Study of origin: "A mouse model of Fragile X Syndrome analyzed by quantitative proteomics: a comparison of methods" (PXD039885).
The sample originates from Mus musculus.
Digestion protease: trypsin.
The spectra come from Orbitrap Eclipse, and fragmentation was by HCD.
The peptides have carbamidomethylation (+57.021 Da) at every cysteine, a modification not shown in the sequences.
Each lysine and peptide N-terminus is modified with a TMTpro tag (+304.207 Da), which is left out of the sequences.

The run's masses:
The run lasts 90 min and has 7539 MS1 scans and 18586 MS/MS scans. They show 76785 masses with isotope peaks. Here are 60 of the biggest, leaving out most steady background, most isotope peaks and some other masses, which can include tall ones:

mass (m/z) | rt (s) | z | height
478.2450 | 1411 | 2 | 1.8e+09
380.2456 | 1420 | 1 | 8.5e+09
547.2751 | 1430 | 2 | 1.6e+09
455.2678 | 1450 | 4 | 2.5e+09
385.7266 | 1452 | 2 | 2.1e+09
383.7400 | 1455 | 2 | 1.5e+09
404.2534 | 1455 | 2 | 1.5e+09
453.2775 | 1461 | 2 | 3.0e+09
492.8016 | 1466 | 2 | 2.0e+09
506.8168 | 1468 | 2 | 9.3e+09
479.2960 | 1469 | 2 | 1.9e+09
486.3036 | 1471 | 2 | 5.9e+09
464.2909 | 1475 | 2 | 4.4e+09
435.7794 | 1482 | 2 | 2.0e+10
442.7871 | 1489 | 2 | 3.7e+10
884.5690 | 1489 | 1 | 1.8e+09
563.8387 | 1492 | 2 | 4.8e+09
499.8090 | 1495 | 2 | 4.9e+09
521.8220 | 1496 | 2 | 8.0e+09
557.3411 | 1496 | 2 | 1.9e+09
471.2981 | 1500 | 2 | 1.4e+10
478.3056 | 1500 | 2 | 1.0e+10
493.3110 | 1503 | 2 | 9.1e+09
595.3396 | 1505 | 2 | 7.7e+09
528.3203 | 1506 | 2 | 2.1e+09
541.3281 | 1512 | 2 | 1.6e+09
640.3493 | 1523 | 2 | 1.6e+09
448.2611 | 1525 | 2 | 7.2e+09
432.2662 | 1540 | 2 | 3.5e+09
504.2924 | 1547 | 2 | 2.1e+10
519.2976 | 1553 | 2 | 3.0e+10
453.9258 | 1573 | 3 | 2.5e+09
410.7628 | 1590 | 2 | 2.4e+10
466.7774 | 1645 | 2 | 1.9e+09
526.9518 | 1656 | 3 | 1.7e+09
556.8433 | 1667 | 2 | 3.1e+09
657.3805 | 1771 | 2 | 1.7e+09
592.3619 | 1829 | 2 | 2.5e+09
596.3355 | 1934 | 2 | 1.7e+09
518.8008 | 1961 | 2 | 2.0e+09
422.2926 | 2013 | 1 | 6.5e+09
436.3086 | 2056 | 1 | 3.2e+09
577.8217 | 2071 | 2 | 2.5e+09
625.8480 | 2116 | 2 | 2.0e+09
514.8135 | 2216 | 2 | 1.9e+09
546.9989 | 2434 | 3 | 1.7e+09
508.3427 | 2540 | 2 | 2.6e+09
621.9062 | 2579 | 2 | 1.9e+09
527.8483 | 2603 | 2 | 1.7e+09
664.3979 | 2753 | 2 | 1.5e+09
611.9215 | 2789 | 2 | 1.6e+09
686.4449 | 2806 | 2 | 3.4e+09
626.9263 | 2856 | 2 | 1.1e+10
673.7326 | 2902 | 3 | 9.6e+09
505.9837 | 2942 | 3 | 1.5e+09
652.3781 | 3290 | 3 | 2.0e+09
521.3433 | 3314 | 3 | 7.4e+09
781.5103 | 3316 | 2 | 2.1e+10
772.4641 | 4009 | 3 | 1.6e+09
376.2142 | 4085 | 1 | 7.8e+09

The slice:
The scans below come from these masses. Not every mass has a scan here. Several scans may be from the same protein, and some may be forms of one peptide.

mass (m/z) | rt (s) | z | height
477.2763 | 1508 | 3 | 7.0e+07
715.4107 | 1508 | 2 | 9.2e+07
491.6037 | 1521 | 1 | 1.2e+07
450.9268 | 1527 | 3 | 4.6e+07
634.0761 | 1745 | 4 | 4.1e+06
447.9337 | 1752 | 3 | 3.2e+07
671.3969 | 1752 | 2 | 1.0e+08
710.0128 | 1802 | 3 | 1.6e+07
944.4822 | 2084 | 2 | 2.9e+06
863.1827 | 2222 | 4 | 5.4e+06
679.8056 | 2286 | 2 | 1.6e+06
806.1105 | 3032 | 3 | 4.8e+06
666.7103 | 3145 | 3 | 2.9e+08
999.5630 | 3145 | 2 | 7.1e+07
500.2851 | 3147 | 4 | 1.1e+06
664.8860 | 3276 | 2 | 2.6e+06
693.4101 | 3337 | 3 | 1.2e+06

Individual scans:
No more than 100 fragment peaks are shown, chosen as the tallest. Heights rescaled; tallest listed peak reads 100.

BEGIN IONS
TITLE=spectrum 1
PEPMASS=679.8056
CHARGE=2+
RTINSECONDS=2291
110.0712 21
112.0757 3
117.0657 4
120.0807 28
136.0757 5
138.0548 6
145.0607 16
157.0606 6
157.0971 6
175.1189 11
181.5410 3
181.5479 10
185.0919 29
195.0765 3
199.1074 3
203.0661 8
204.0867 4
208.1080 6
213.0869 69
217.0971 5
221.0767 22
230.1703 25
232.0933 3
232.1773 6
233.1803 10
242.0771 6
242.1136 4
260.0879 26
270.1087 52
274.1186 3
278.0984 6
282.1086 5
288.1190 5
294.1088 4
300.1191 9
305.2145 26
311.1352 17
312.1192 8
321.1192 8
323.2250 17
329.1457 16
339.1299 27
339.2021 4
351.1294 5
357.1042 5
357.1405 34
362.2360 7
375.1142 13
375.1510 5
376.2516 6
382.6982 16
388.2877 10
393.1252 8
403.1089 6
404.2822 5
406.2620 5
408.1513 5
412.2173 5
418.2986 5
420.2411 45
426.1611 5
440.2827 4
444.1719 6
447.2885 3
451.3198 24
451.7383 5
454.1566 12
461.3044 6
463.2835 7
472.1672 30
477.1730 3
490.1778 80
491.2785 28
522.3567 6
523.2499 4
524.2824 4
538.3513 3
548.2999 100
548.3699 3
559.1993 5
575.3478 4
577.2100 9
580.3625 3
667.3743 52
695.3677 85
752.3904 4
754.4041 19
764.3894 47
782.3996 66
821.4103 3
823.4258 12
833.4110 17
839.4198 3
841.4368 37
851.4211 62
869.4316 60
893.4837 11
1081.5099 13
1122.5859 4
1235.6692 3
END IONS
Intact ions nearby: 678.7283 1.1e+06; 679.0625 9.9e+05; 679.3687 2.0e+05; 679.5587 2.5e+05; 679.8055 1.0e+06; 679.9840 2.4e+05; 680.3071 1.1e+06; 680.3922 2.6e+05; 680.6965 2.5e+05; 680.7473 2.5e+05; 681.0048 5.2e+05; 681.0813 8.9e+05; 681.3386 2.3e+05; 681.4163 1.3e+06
Labelled peaks: 548.30 -> b3, 695.37 -> b4, 490.18 -> y5, 213.09 -> int(PD), 782.40 -> b5, 851.42 -> b6-H2O, 869.43 -> b6, 667.37 -> a4, 270.11 -> int(PDG), 764.39 -> b5-H2O, 420.24 -> b1, 841.44 -> a6, 357.14 -> int(SPDG), 472.17 -> y5-H2O, 185.09 -> int(SP), 491.28 -> b2, 120.08 -> Imm-F, 305.21 -> whole tag, 260.09 -> y3-H2O, 221.08 -> y2, 754.40 -> a5, 145.06 -> int(GS), 1081.51 -> b8, 375.11 -> y4-H2O, 300.12 -> int(SPD), 577.21 -> y6, 203.07 -> y2-H2O, 393.13 -> y4, 463.28 -> a2, 157.10 -> int(SP-CO), 278.10 -> y3, 559.20 -> y6-H2O, 282.11 -> int(SPD-H2O), 117.07 -> int(GS-CO)
Proposed peptides:
#1 DAGFSSPDGSD: secure, 99%
Protein: WD repeat-containing protein 48 (Wdr48, Q8BH57)

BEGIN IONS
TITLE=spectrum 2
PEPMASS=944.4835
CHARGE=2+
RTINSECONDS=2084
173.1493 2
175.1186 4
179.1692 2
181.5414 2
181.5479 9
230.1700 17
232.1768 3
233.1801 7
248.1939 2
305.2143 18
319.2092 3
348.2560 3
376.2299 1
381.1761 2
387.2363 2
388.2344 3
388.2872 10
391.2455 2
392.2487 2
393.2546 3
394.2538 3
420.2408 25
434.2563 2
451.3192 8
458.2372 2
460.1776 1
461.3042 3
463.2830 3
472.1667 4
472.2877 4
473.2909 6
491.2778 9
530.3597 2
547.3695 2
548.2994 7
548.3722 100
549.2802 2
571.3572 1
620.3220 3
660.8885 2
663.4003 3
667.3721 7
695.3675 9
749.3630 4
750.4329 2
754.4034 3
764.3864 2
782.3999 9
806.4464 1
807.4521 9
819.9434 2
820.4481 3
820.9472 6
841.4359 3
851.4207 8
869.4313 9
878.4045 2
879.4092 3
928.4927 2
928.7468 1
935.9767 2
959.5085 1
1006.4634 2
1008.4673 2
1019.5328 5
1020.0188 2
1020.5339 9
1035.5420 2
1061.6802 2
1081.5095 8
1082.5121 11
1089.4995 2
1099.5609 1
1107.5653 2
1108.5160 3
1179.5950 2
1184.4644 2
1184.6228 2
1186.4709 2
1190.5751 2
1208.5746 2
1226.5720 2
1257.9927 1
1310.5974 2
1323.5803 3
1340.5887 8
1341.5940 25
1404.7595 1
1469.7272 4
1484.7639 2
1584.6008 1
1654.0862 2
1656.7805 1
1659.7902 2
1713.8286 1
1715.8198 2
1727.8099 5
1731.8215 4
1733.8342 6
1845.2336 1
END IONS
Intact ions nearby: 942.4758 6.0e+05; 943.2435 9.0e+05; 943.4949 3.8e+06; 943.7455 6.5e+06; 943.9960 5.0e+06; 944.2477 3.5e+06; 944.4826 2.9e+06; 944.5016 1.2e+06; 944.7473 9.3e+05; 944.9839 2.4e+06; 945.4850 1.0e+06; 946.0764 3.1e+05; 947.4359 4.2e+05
Relative to scan 1, this peptide measures about 529.36 Da heavier. Shared peaks include scan 1's b1, b2, b3, b4, b5, b6 and b8. Shifted by that mass: scan 1's y2 to 750.43 (y4 here), y3 to 807.45 (y5 here), y5 to 1019.53 (y7 here).
Labelled peaks: 548.37 -> y2, 420.24 -> b1, 305.21 -> whole tag, 695.37 -> b4, 782.40 -> b5, 807.45 -> y5, 869.43 -> b6, 491.28 -> b2, 1340.59 -> b11, 1081.51 -> b8, 851.42 -> b6-H2O, 451.32 -> y1, 548.30 -> b3, 667.37 -> a4, 1019.53 -> y7, 472.17 -> int(PDGSD), 841.44 -> a6, 663.40 -> y3, 754.40 -> a5, 463.28 -> a2, 935.98 -> p-NH3 2+, 764.39 -> b5-H2O, 392.25 -> a1, 530.36 -> y2-H2O, 750.43 -> y4
Proposed peptides:
#1 DAGFSSPDGSDPK: secure, 99%
Protein: WD repeat-containing protein 48 (Wdr48, Q8BH57)
Likely also present: EDAEEQTVKPGPEEAM[+15.9949]SEEGKVPLSR, charge 4, m/z 943.50; its peaks: 175.12 -> y1, 472.29 -> y4, 549.28 -> b2, 571.36 -> y5, 620.32 -> b3, 749.36 -> b4, 878.40 -> b5, 1006.46 -> b6

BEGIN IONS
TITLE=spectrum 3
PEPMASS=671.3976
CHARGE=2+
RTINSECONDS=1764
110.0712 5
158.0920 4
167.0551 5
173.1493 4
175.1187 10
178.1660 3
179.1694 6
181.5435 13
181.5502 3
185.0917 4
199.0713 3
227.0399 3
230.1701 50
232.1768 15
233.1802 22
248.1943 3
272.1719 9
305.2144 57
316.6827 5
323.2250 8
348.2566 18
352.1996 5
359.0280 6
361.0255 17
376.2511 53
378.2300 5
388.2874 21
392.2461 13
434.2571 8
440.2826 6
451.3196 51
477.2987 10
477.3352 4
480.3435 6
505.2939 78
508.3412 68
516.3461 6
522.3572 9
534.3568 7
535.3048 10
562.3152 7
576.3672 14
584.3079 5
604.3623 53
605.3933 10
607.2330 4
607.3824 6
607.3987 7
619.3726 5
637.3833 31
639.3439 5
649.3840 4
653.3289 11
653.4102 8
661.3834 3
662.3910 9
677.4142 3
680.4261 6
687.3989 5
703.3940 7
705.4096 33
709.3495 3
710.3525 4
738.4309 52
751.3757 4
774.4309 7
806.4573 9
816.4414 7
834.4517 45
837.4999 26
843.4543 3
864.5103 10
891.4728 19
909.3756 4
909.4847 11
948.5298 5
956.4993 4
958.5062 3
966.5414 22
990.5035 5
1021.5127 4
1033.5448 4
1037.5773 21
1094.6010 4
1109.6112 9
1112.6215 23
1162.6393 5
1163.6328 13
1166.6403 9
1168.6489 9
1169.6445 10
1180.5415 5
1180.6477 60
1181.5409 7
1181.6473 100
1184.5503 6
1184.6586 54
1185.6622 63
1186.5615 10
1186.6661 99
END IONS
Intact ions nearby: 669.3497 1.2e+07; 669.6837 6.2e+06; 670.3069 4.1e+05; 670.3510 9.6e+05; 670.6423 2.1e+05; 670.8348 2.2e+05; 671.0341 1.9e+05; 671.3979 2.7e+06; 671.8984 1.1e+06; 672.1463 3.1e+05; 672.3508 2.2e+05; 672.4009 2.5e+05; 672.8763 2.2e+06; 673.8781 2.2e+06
Labelled peaks: 505.29 -> b2, 508.34 -> y2, 305.21 -> whole tag, 604.36 -> b3, 376.25 -> b1, 738.43 -> y4, 451.32 -> y1, 834.45 -> b5, 705.41 -> b4, 637.38 -> y3, 837.50 -> y5, 966.54 -> y6, 891.47 -> b6, 348.26 -> a1, 576.37 -> a3, 477.30 -> a2, 806.46 -> a5, 662.39 -> p-H2O 2+, 816.44 -> b5-H2O, 619.37 -> y3-H2O, 948.53 -> y6-H2O, 687.40 -> b4-H2O, 677.41 -> a4
Proposed peptides:
#1 AEVTEGK: secure, 99%
Protein: G protein-regulated inducer of neurite outgrowth 1 (Gprin1, Q3UNH4)

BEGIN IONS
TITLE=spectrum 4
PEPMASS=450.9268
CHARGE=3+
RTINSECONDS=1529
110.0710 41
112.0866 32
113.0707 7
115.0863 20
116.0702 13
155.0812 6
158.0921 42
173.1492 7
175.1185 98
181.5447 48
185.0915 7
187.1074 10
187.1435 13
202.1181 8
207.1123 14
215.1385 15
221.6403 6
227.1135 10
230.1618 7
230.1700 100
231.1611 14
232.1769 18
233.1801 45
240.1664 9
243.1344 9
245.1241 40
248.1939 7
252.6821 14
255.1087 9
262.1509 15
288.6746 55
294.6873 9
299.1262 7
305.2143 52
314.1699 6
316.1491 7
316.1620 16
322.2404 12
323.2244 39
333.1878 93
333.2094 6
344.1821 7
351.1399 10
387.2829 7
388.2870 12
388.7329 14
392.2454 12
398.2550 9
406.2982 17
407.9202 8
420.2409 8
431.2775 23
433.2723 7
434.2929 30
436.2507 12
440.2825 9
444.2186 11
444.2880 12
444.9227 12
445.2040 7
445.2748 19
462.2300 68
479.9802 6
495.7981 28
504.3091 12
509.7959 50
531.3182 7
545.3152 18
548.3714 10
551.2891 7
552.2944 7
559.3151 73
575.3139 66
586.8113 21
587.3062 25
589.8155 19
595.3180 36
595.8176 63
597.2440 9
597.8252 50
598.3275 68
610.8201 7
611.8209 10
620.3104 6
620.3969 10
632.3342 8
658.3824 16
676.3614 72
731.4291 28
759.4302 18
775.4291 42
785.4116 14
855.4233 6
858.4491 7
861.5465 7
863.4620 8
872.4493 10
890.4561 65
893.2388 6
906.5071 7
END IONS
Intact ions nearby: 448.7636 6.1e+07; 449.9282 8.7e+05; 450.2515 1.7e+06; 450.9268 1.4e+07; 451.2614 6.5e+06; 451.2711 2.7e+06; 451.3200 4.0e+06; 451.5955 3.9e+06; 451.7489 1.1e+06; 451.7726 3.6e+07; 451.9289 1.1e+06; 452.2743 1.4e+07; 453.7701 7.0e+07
Labelled peaks: 175.12 -> y1, 333.19 -> y3, 559.32 -> b2-NH3, 676.36 -> y6, 462.23 -> y4, 575.31 -> y5, 890.46 -> y8, 288.67 -> b2 2+, 305.21 -> whole tag, 509.80 -> b6 2+, 775.43 -> y7, 158.09 -> y1-NH3, 245.12 -> y2-NH3, 112.09 -> Imm-R-NH3, 445.27 -> b5 2+, 759.43 -> b4-NH3, 545.32 -> b7 2+, 658.38 -> b3-NH3, 316.16 -> y3-NH3, 215.14 -> int(TL), 262.15 -> y2, 231.16 -> b1 2+, 388.73 -> b4 2+, 187.14 -> int(TL-CO), 444.92 -> p-H2O 3+, 444.22 -> y4-H2O, 872.45 -> y8-H2O, 243.13 -> int(LE), 344.18 -> int(TLE), 445.20 -> y4-NH3, 316.15 -> int(DVT), 314.17 -> int(LEA)
Proposed peptides:
#1 RDVTLEASR: secure, 99%
Protein: Serine/threonine-protein phosphatase 2A 55 kDa regulatory subunit B gamma isoform (Ppp2r2c, Q8BG02) (or a close relative)

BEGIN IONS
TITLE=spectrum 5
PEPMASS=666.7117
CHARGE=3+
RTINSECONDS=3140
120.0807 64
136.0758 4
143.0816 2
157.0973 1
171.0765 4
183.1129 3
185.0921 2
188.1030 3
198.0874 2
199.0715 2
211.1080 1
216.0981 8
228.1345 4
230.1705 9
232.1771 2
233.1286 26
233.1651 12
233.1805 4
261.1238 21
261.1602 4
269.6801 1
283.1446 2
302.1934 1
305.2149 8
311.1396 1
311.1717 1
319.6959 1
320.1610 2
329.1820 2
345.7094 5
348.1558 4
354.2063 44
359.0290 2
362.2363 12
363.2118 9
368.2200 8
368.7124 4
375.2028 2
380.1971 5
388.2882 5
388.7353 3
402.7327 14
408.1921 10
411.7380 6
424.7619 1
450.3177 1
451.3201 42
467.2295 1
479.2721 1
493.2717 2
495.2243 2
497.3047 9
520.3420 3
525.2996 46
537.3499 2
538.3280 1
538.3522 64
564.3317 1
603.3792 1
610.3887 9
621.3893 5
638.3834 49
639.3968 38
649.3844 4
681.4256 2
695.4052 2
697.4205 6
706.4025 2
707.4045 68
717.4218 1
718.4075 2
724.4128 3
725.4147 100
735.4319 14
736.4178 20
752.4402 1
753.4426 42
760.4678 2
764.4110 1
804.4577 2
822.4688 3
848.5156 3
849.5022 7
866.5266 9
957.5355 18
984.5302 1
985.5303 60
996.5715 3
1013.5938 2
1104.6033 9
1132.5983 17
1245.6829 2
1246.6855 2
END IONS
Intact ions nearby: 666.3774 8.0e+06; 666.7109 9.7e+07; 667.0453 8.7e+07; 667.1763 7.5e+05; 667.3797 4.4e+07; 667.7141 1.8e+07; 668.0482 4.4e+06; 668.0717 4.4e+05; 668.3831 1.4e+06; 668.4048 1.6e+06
Labelled peaks: 725.41 -> b4, 707.40 -> b4-H2O, 120.08 -> Imm-F, 538.35 -> y2, 985.53 -> b6, 638.38 -> b3, 525.30 -> b2, 753.44 -> y4, 451.32 -> y1, 639.40 -> y3, 233.13 -> int(PY-CO), 261.12 -> int(PY), 736.42 -> y4-NH3, 957.54 -> a6, 1132.60 -> b7, 735.43 -> y4-H2O, 233.17 -> int(FI-CO), 362.24 -> b1, 408.19 -> int(PYF), 866.53 -> y5, 1104.60 -> a7, 497.30 -> a2, 610.39 -> a3, 305.21 -> whole tag, 216.10 -> int(NT), 368.22 -> y4-H2O 2+, 849.50 -> y5-NH3, 697.42 -> a4, 621.39 -> y3-H2O, 228.13 -> int(IN), 136.08 -> Imm-Y, 368.71 -> y4-NH3 2+, 348.16 -> int(SPY), 261.16 -> int(FI), 848.52 -> y5-H2O, 188.10 -> int(NT-CO), 520.34 -> y2-H2O, 996.57 -> y6-NH3, 822.47 -> b5, 1013.59 -> y6, 329.18 -> int(INT), 283.14 -> int(YF-CO), 495.22 -> int(SPYF), 1246.69 -> b8 isotope, 375.20 -> int(FIN), 198.09 -> int(NT-H2O), 1245.68 -> b8, 185.09 -> int(SP), 804.46 -> b5-H2O, 311.17 -> int(INT-H2O), 157.10 -> int(SP-CO), 311.14 -> int(YF), 269.68 -> y2 2+, 424.76 -> y5-H2O 2+
Proposed peptides:
#1 GYISPYFINTSK: secure, 99%
Protein: 60 kDa heat shock protein, mitochondrial (Hspd1, P63038)

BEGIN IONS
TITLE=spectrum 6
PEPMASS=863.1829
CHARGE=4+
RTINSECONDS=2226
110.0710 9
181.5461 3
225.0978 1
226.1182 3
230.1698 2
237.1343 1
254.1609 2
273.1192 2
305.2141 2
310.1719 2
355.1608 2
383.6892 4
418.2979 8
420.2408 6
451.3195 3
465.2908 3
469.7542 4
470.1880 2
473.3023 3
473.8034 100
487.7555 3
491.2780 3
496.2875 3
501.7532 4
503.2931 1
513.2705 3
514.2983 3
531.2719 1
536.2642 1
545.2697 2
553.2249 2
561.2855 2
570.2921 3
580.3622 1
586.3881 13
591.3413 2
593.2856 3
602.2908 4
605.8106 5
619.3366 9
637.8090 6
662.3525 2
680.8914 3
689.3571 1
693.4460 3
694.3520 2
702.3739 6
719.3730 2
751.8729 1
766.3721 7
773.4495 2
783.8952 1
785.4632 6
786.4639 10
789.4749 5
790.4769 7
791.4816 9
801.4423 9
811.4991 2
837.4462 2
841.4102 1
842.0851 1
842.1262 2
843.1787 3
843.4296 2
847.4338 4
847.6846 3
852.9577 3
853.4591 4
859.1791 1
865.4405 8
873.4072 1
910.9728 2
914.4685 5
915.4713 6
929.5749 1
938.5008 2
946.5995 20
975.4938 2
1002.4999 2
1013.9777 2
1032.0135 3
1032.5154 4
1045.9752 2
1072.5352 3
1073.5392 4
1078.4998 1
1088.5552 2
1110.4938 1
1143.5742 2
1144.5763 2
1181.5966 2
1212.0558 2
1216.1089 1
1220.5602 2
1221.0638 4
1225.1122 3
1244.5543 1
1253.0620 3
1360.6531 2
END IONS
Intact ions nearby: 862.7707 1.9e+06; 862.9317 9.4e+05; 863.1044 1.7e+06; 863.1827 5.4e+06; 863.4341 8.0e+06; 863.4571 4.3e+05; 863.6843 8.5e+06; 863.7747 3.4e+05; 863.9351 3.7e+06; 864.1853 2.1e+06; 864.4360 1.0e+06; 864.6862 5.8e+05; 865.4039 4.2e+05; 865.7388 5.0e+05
Labelled peaks: 473.80 -> y5 2+, 946.60 -> y5, 619.34 -> b3, 110.07 -> Imm-H, 801.44 -> b5-CH4SO, 865.44 -> b5, 766.37 -> b4, 702.37 -> b4-CH4SO, 637.81 -> b9 2+, 420.24 -> b1, 1032.52 -> y15 2+ isotope, 501.75 -> b6 2+, 847.43 -> b5-H2O, 602.29 -> b8 2+, 853.46 -> y12 2+ isotope, 680.89 -> y9 2+, 852.96 -> y12 2+, 496.29 -> int(PRLE), 593.29 -> b8-H2O 2+, 451.32 -> y1, 693.45 -> y3, 491.28 -> b2, 1032.01 -> y15 2+, 465.29 -> y5-NH3 2+, 305.21 -> whole tag, 254.16 -> int(PR), 545.27 -> b7 2+, 1088.56 -> y16 2+, 938.50 -> b6-CH4SO, 591.34 -> a3, 273.12 -> int(SNA), 694.35 -> b10 2+, 837.45 -> a5, 1002.50 -> b6, 929.57 -> y5-NH3, 237.13 -> int(VH), 580.36 -> y2, 225.10 -> int(HS), 1216.11 -> y19-NH3 2+, 873.41 -> b13 2+, 536.26 -> b7-H2O 2+
Proposed peptides:
#1 DAQM[+15.9949]VHSNALNEDTQDELGDPRLEK: secure, 99%
Protein: Alpha-2-macroglobulin receptor-associated protein (Lrpap1, P55302)
Likely also present: LPAPQEDTASEAGTPQGEVQTR, charge 3, m/z 862.77; its peaks: 503.29 -> y4, 586.39 -> b3, 689.36 -> y6, 811.50 -> b5, 914.47 -> y8, 1072.54 -> y10, 1143.57 -> y11

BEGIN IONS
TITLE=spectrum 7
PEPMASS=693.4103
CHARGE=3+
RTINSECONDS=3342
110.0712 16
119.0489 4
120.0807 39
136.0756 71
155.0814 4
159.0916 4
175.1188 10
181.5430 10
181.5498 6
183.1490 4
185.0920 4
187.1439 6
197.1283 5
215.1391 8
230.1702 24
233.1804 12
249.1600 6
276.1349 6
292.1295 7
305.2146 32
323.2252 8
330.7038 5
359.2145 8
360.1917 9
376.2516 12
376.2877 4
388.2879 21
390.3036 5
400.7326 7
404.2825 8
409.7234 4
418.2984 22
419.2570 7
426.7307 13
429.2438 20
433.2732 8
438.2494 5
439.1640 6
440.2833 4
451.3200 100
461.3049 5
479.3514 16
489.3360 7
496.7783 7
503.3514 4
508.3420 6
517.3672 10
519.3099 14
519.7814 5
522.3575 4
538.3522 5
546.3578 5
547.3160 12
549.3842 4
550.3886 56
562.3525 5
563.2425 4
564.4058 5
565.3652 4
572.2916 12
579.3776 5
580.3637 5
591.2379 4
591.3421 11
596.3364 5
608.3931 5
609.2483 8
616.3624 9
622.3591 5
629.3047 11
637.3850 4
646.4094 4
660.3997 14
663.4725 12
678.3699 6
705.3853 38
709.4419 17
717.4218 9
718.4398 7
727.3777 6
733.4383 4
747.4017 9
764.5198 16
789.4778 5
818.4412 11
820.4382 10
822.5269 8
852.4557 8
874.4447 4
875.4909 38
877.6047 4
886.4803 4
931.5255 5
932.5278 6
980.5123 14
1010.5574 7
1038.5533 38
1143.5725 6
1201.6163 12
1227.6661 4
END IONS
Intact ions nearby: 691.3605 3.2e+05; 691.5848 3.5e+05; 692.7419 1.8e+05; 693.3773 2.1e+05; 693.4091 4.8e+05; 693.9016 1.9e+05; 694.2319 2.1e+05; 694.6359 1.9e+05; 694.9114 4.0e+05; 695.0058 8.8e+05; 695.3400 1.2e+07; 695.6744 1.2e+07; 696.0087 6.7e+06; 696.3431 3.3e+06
Labelled peaks: 451.32 -> y1, 136.08 -> Imm-Y, 550.39 -> y2, 875.49 -> b6, 1038.55 -> b7, 305.21 -> whole tag, 764.52 -> y4, 660.40 -> b3, 663.47 -> y3, 547.32 -> b2, 1201.62 -> b8, 717.42 -> b4, 419.26 -> b1, 1010.56 -> a7, 877.60 -> y5
Proposed peptides:
#1 NQLGTGYYLTLVK: secure, 99%
Protein: Phospholipid-transporting ATPase ABCA1 (Abca1, P41233)

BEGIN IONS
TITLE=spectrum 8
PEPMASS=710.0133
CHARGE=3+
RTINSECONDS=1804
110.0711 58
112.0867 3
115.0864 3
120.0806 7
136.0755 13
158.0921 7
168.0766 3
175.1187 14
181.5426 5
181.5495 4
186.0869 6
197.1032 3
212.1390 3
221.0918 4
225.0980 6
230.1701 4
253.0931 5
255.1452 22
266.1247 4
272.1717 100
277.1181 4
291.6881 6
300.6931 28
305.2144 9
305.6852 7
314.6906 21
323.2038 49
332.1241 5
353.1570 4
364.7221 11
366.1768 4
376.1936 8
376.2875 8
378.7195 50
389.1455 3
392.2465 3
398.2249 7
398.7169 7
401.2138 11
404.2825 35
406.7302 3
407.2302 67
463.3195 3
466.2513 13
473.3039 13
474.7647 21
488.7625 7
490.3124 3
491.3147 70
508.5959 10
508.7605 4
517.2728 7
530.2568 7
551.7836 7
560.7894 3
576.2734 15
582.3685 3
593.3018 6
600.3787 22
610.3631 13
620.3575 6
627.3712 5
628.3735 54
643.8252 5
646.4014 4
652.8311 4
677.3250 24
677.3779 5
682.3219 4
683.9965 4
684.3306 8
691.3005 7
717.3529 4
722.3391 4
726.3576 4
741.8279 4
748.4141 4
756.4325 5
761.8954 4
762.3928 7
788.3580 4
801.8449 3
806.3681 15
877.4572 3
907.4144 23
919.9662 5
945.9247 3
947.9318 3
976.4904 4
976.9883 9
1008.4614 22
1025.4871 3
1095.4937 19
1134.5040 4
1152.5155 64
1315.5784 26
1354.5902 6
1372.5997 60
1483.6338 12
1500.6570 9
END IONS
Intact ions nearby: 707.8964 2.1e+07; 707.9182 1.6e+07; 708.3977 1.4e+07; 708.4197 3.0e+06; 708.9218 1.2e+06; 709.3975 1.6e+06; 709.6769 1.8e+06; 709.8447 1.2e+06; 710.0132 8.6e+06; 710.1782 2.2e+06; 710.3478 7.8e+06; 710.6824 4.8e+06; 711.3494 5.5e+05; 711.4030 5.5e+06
Labelled peaks: 272.17 -> y2, 491.31 -> b2, 407.23 -> b5 2+, 1152.52 -> y10, 1372.60 -> y12, 110.07 -> Imm-H, 628.37 -> b3, 378.72 -> b4 2+, 404.28 -> b1, 1315.58 -> y11, 677.33 -> y5, 907.41 -> y7, 255.15 -> y2-NH3, 600.38 -> a3, 1008.46 -> y8, 314.69 -> b3 2+, 1095.49 -> y9, 806.37 -> y6, 175.12 -> y1, 473.30 -> b2-H2O, 610.36 -> b3-H2O, 136.08 -> Imm-Y, 1483.63 -> y13-NH3, 401.21 -> y3, 1500.66 -> y13, 305.21 -> whole tag, 376.29 -> a1, 517.27 -> b7 2+, 551.78 -> b8-H2O 2+, 305.69 -> b3-H2O 2+, 530.26 -> y4, 158.09 -> y1-NH3, 398.22 -> b5-H2O 2+, 398.72 -> b5-NH3 2+, 488.76 -> b6 2+, 120.08 -> Imm-F, 1354.59 -> y12-H2O, 225.10 -> int(SH), 186.09 -> int(QG), 756.43 -> b4, 788.36 -> y6-H2O, 652.83 -> b10-H2O 2+, 1134.50 -> y10-H2O, 717.35 -> b11-H2O 2+, 726.36 -> b11 2+, 277.12 -> int(EF), 741.83 -> y13-H2O 2+, 353.16 -> int(SHQ), 266.12 -> int(HQ), 508.76 -> b7-NH3 2+, 221.09 -> int(GY), 112.09 -> Imm-R-NH3, 197.10 -> int(SH-CO), 560.79 -> b8 2+, 463.32 -> a2
Proposed peptides:
#1 VSHQGYGSTTEFEEPR: secure, 99%
Protein: Alpha-2-macroglobulin receptor-associated protein (Lrpap1, P55302)

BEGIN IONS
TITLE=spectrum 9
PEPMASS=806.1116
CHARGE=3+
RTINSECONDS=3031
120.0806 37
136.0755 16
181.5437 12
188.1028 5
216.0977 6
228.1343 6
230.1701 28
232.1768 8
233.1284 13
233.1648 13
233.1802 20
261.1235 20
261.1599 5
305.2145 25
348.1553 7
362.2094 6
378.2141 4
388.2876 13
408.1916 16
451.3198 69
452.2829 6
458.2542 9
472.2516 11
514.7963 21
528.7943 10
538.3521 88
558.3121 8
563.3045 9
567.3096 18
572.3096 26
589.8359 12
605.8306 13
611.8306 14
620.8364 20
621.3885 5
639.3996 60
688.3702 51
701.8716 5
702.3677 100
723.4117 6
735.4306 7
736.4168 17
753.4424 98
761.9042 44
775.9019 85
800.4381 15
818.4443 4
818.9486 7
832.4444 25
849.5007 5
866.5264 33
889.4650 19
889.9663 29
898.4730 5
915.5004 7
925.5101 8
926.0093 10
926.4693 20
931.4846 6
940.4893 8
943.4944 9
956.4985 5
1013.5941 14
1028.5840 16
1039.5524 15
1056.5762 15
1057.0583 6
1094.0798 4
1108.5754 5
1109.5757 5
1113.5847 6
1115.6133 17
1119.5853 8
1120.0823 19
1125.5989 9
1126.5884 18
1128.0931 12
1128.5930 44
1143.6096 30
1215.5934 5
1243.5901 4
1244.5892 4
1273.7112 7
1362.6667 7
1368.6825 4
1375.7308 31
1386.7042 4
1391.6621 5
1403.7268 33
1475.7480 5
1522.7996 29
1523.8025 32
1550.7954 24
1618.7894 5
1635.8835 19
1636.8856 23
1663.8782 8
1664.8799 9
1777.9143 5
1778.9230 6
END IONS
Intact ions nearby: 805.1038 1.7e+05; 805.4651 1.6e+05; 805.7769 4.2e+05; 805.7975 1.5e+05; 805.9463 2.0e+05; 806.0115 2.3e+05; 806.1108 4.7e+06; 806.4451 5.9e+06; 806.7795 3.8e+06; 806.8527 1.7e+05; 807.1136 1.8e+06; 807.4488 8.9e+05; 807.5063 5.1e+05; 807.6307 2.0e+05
Against scan 5, the neutral mass is about 418.20 Da heavier. Recurring here: scan 5's y1, y2, y3, y4, y5 and y6. Moved by the same mass: that scan's b2 to 943.49 (b5 here), b3 to 1056.58 (b6 here), b4 to 1143.61 (b7 here), b6 to 1403.73 (b9 here), b7 to 1550.80 (b10 here).
Labelled peaks: 702.37 -> b9 2+, 753.44 -> y4, 538.35 -> y2, 775.90 -> b10 2+, 451.32 -> y1, 639.40 -> y3, 120.08 -> Imm-F, 866.53 -> y5, 1403.73 -> b9, 1523.80 -> a10 isotope, 1375.73 -> a9, 1143.61 -> b7, 1522.80 -> a10, 889.97 -> b12 2+ isotope, 572.31 -> b7 2+, 305.21 -> whole tag, 832.44 -> b11 2+, 1550.80 -> b10, 1636.89 -> y11, 261.12 -> int(PY), 926.47 -> b5-NH3, 620.84 -> b8 2+, 1635.88 -> a11, 889.47 -> b12 2+, 567.31 -> b2, 1126.59 -> b7-NH3, 1115.61 -> a7, 736.42 -> y4-NH3, 408.19 -> int(PYF), 1028.58 -> a6, 136.08 -> Imm-Y, 800.44 -> p-NH3 3+, 1056.58 -> b6, 1039.55 -> b6-NH3, 611.83 -> b8-H2O 2+, 1013.59 -> y6, 233.13 -> int(PY-CO), 233.16 -> int(FI-CO), 472.25 -> b5 2+, 528.79 -> b6 2+, 926.01 -> y13 2+ isotope, 1664.88 -> b11 isotope, 1125.60 -> b7-H2O, 943.49 -> b5, 563.30 -> b7-H2O 2+, 1663.88 -> b11, 925.51 -> y13 2+, 735.43 -> y4-H2O, 915.50 -> a5, 818.95 -> y11 2+, 348.16 -> int(SPY), 1273.71 -> y8, 1778.92 -> b12 isotope, 452.28 -> b1, 362.21 -> b3 2+, 723.41 -> b3, 228.13 -> int(IN), 216.10 -> int(NT), 931.48 -> b13-NH3 2+, 261.16 -> int(FI), 621.39 -> y3-H2O, 1777.91 -> b12, 188.10 -> int(NT-CO), 849.50 -> y5-NH3, 1386.70 -> b9-NH3
Proposed peptides:
#1 FDRGYISPYFINTSK: secure, 99%
Protein: 60 kDa heat shock protein, mitochondrial (Hspd1, P63038)

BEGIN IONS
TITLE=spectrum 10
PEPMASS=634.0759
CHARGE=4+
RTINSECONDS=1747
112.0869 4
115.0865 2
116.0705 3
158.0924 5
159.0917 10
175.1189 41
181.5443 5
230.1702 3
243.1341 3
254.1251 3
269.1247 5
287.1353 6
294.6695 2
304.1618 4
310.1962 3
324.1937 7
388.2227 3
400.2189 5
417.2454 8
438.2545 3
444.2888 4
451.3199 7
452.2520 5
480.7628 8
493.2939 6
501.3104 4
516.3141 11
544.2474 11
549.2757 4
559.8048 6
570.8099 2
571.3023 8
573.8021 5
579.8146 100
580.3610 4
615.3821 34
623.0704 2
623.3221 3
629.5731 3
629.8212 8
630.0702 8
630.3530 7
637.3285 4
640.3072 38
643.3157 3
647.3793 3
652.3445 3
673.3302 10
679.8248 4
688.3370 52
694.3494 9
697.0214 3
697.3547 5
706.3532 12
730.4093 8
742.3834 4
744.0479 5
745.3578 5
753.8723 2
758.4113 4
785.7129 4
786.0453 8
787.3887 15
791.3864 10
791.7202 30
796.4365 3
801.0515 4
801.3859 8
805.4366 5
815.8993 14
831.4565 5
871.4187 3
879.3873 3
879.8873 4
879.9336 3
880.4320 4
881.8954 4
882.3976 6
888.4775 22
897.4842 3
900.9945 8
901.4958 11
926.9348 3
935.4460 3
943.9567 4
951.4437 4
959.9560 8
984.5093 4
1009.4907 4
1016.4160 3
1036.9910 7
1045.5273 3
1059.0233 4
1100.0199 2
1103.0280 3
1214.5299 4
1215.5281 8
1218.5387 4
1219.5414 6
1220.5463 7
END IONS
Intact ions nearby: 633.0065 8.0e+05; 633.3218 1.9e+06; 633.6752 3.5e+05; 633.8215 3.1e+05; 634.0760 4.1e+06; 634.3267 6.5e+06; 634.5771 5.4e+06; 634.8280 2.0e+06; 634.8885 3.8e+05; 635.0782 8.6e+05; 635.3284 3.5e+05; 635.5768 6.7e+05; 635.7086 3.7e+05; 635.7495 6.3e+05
Labelled peaks: 579.81 -> y10 2+, 688.34 -> b9 2+, 175.12 -> y1, 640.31 -> b14 3+, 615.38 -> y5, 888.48 -> y8, 787.39 -> y13 2+, 815.90 -> y14 2+, 706.35 -> b16 3+, 516.31 -> y4, 673.33 -> b15 3+, 159.09 -> Imm-W, 694.35 -> y12 2+, 630.07 -> p-NH3 4+ isotope, 417.25 -> y3, 959.96 -> b14 2+, 730.41 -> y6, 480.76 -> b6 2+, 571.30 -> y10-NH3 2+, 629.82 -> p-NH3 4+, 630.35 -> b3-NH3, 1036.99 -> y18 2+, 324.19 -> b3 2+, 287.14 -> y2-NH3, 158.09 -> y1-NH3, 452.25 -> b5 2+, 831.46 -> y7, 744.05 -> b17 3+, 573.80 -> b7 2+, 745.36 -> b10 2+, 400.22 -> y3-NH3, 1009.49 -> b15 2+, 679.82 -> b9-NH3 2+, 501.31 -> b2-NH3, 951.44 -> b14-NH3 2+, 943.96 -> y16 2+, 880.43 -> y15 2+ isotope, 758.41 -> b4-NH3, 112.09 -> Imm-R-NH3, 1059.02 -> b16 2+, 304.16 -> y2, 549.28 -> b11 3+, 637.33 -> y11 2+, 871.42 -> y15-NH3 2+, 647.38 -> b3, 243.13 -> int(LE), 388.22 -> b4 2+, 935.45 -> y16-NH3 2+, 879.93 -> y15 2+, 629.57 -> p-H2O 4+, 570.81 -> y10-H2O 2+
Proposed peptides:
#1 RGEQQGWNDNRGTDVVLER: secure, 99%
Protein: Intracellular hyaluronan-binding protein 4 (Habp4, Q9JKS5)

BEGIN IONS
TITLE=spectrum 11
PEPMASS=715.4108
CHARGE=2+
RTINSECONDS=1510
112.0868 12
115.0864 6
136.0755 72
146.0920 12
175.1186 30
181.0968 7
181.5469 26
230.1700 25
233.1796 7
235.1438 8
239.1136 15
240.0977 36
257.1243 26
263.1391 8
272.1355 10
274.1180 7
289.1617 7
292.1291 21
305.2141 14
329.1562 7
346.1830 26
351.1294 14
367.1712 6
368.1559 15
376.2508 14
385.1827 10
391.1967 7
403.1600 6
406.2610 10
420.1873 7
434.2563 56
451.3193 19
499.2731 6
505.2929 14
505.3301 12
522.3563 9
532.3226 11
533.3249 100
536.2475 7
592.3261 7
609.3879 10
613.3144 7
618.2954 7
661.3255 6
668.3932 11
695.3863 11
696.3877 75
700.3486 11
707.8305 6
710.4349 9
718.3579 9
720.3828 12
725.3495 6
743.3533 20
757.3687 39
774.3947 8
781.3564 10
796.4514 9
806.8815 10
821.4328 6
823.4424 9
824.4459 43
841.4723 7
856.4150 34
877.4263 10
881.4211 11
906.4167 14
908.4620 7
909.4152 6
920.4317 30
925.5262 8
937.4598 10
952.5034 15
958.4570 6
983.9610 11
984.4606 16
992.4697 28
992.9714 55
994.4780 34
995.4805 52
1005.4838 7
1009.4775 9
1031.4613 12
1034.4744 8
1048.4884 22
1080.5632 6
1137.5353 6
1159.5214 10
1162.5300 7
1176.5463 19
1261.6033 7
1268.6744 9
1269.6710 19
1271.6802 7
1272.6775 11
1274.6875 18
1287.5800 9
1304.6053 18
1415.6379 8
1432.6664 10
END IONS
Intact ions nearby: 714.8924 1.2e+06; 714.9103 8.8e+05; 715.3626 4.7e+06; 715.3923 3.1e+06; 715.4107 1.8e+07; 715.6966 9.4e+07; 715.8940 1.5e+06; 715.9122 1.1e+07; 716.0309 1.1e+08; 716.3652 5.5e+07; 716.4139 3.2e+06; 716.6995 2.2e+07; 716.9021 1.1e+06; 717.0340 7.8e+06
Labelled peaks: 451.32 -> y1, 305.21 -> whole tag, 376.25 -> b1, 505.29 -> b2, 720.38 -> b4, 505.33 -> y2-NH3, 609.39 -> y3, 522.36 -> y2, 710.43 -> y4, 925.53 -> y6, 592.33 -> b3, 908.46 -> b6, 821.43 -> b5
Proposed peptides:
#1 AESQTSAK: probable, 90%
Protein: G protein-regulated inducer of neurite outgrowth 1 (Gprin1, Q3UNH4)

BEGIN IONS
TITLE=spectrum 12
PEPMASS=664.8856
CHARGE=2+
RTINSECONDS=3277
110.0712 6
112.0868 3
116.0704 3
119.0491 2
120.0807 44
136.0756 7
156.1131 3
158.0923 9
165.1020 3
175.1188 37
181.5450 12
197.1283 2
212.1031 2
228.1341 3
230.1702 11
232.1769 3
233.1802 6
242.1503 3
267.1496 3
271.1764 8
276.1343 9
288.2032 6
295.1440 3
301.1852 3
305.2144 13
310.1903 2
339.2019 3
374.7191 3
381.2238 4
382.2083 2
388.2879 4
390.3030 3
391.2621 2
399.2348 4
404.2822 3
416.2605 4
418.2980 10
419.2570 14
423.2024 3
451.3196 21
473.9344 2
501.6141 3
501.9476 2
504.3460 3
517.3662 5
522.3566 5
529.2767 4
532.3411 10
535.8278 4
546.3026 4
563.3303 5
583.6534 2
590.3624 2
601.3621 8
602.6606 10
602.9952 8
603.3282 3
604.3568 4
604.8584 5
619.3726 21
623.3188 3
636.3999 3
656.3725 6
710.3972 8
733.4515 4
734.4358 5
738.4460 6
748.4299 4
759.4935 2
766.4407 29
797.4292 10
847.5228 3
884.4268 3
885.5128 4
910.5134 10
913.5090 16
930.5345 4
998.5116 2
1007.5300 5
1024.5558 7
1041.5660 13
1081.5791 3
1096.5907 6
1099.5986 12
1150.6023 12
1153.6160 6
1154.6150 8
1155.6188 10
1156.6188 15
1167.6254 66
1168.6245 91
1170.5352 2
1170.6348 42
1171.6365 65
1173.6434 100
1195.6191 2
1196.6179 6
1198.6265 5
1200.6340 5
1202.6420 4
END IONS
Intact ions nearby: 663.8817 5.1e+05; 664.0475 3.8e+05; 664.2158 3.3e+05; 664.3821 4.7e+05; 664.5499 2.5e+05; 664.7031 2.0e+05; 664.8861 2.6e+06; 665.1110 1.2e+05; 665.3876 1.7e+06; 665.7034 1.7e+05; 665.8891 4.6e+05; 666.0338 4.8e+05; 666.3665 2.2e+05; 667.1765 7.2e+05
Labelled peaks: 120.08 -> Imm-F, 175.12 -> y1, 766.44 -> b4, 619.37 -> b3, 913.51 -> b5, 419.26 -> b1, 1041.57 -> b6, 305.21 -> whole tag, 797.43 -> y6, 910.51 -> y7, 532.34 -> b2, 158.09 -> y1-NH3, 710.40 -> y5, 271.18 -> y2-NH3, 601.36 -> b3-H2O, 738.45 -> a4, 656.37 -> p-NH3 2+, 288.20 -> y2, 563.33 -> y4, 885.51 -> a5, 399.23 -> y3-NH3, 748.43 -> b4-H2O, 546.30 -> y4-NH3, 416.26 -> y3, 504.35 -> a2, 423.20 -> int(FFQ), 112.09 -> Imm-R-NH3, 391.26 -> a1
Proposed peptides:
#1 NLSFFQLR: secure, 99%
Protein: Inhibitor of nuclear factor kappa-B kinase subunit beta (Ikbkb, O88351)

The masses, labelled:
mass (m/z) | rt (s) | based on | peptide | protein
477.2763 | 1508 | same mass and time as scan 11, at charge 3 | AESQTSAK | Gprin1
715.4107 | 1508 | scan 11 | AESQTSAK | Gprin1
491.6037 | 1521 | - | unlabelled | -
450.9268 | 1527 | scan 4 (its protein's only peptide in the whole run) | RDVTLEASR | Ppp2r2c (or a close relative) (rests on one peptide)
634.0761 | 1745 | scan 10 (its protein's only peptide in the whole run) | RGEQQGWNDNRGTDVVLER | Habp4 (rests on one peptide)
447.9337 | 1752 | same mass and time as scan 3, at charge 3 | AEVTEGK | Gprin1
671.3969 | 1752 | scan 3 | AEVTEGK | Gprin1
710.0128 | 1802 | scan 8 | VSHQGYGSTTEFEEPR | Lrpap1
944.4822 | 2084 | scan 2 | DAGFSSPDGSDPK | Wdr48
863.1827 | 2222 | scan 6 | DAQM[+15.9949]VHSNALNEDTQDELGDPRLEK | Lrpap1
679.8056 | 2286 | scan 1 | DAGFSSPDGSD | Wdr48
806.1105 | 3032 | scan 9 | FDRGYISPYFINTSK | Hspd1
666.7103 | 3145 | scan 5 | GYISPYFINTSK | Hspd1
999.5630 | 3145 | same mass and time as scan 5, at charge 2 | GYISPYFINTSK | Hspd1
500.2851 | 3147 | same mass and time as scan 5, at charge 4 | GYISPYFINTSK | Hspd1
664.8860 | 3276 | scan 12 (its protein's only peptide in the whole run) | NLSFFQLR | Ikbkb (rests on one peptide)
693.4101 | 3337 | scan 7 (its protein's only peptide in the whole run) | NQLGTGYYLTLVK | Abca1 (rests on one peptide)

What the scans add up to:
- Scans 1 and 2: 2 peptides of WD repeat-containing protein 48 (Wdr48, Q8BH57). These scans cover residues 447-459 of its 676 residues.
- Scans 3 and 11: 2 peptides of G protein-regulated inducer of neurite outgrowth 1 (Gprin1, Q3UNH4). These scans cover residues 452-458 and 626-633 of its 932 residues.
- Scans 5 and 9: 2 peptides of 60 kDa heat shock protein, mitochondrial (Hspd1, P63038). These scans cover residues 219-233 of its 573 residues.
- Scans 6 and 8: 2 peptides of Alpha-2-macroglobulin receptor-associated protein (Lrpap1, P55302). These scans cover residues 132-156 and 244-259 of its 360 residues.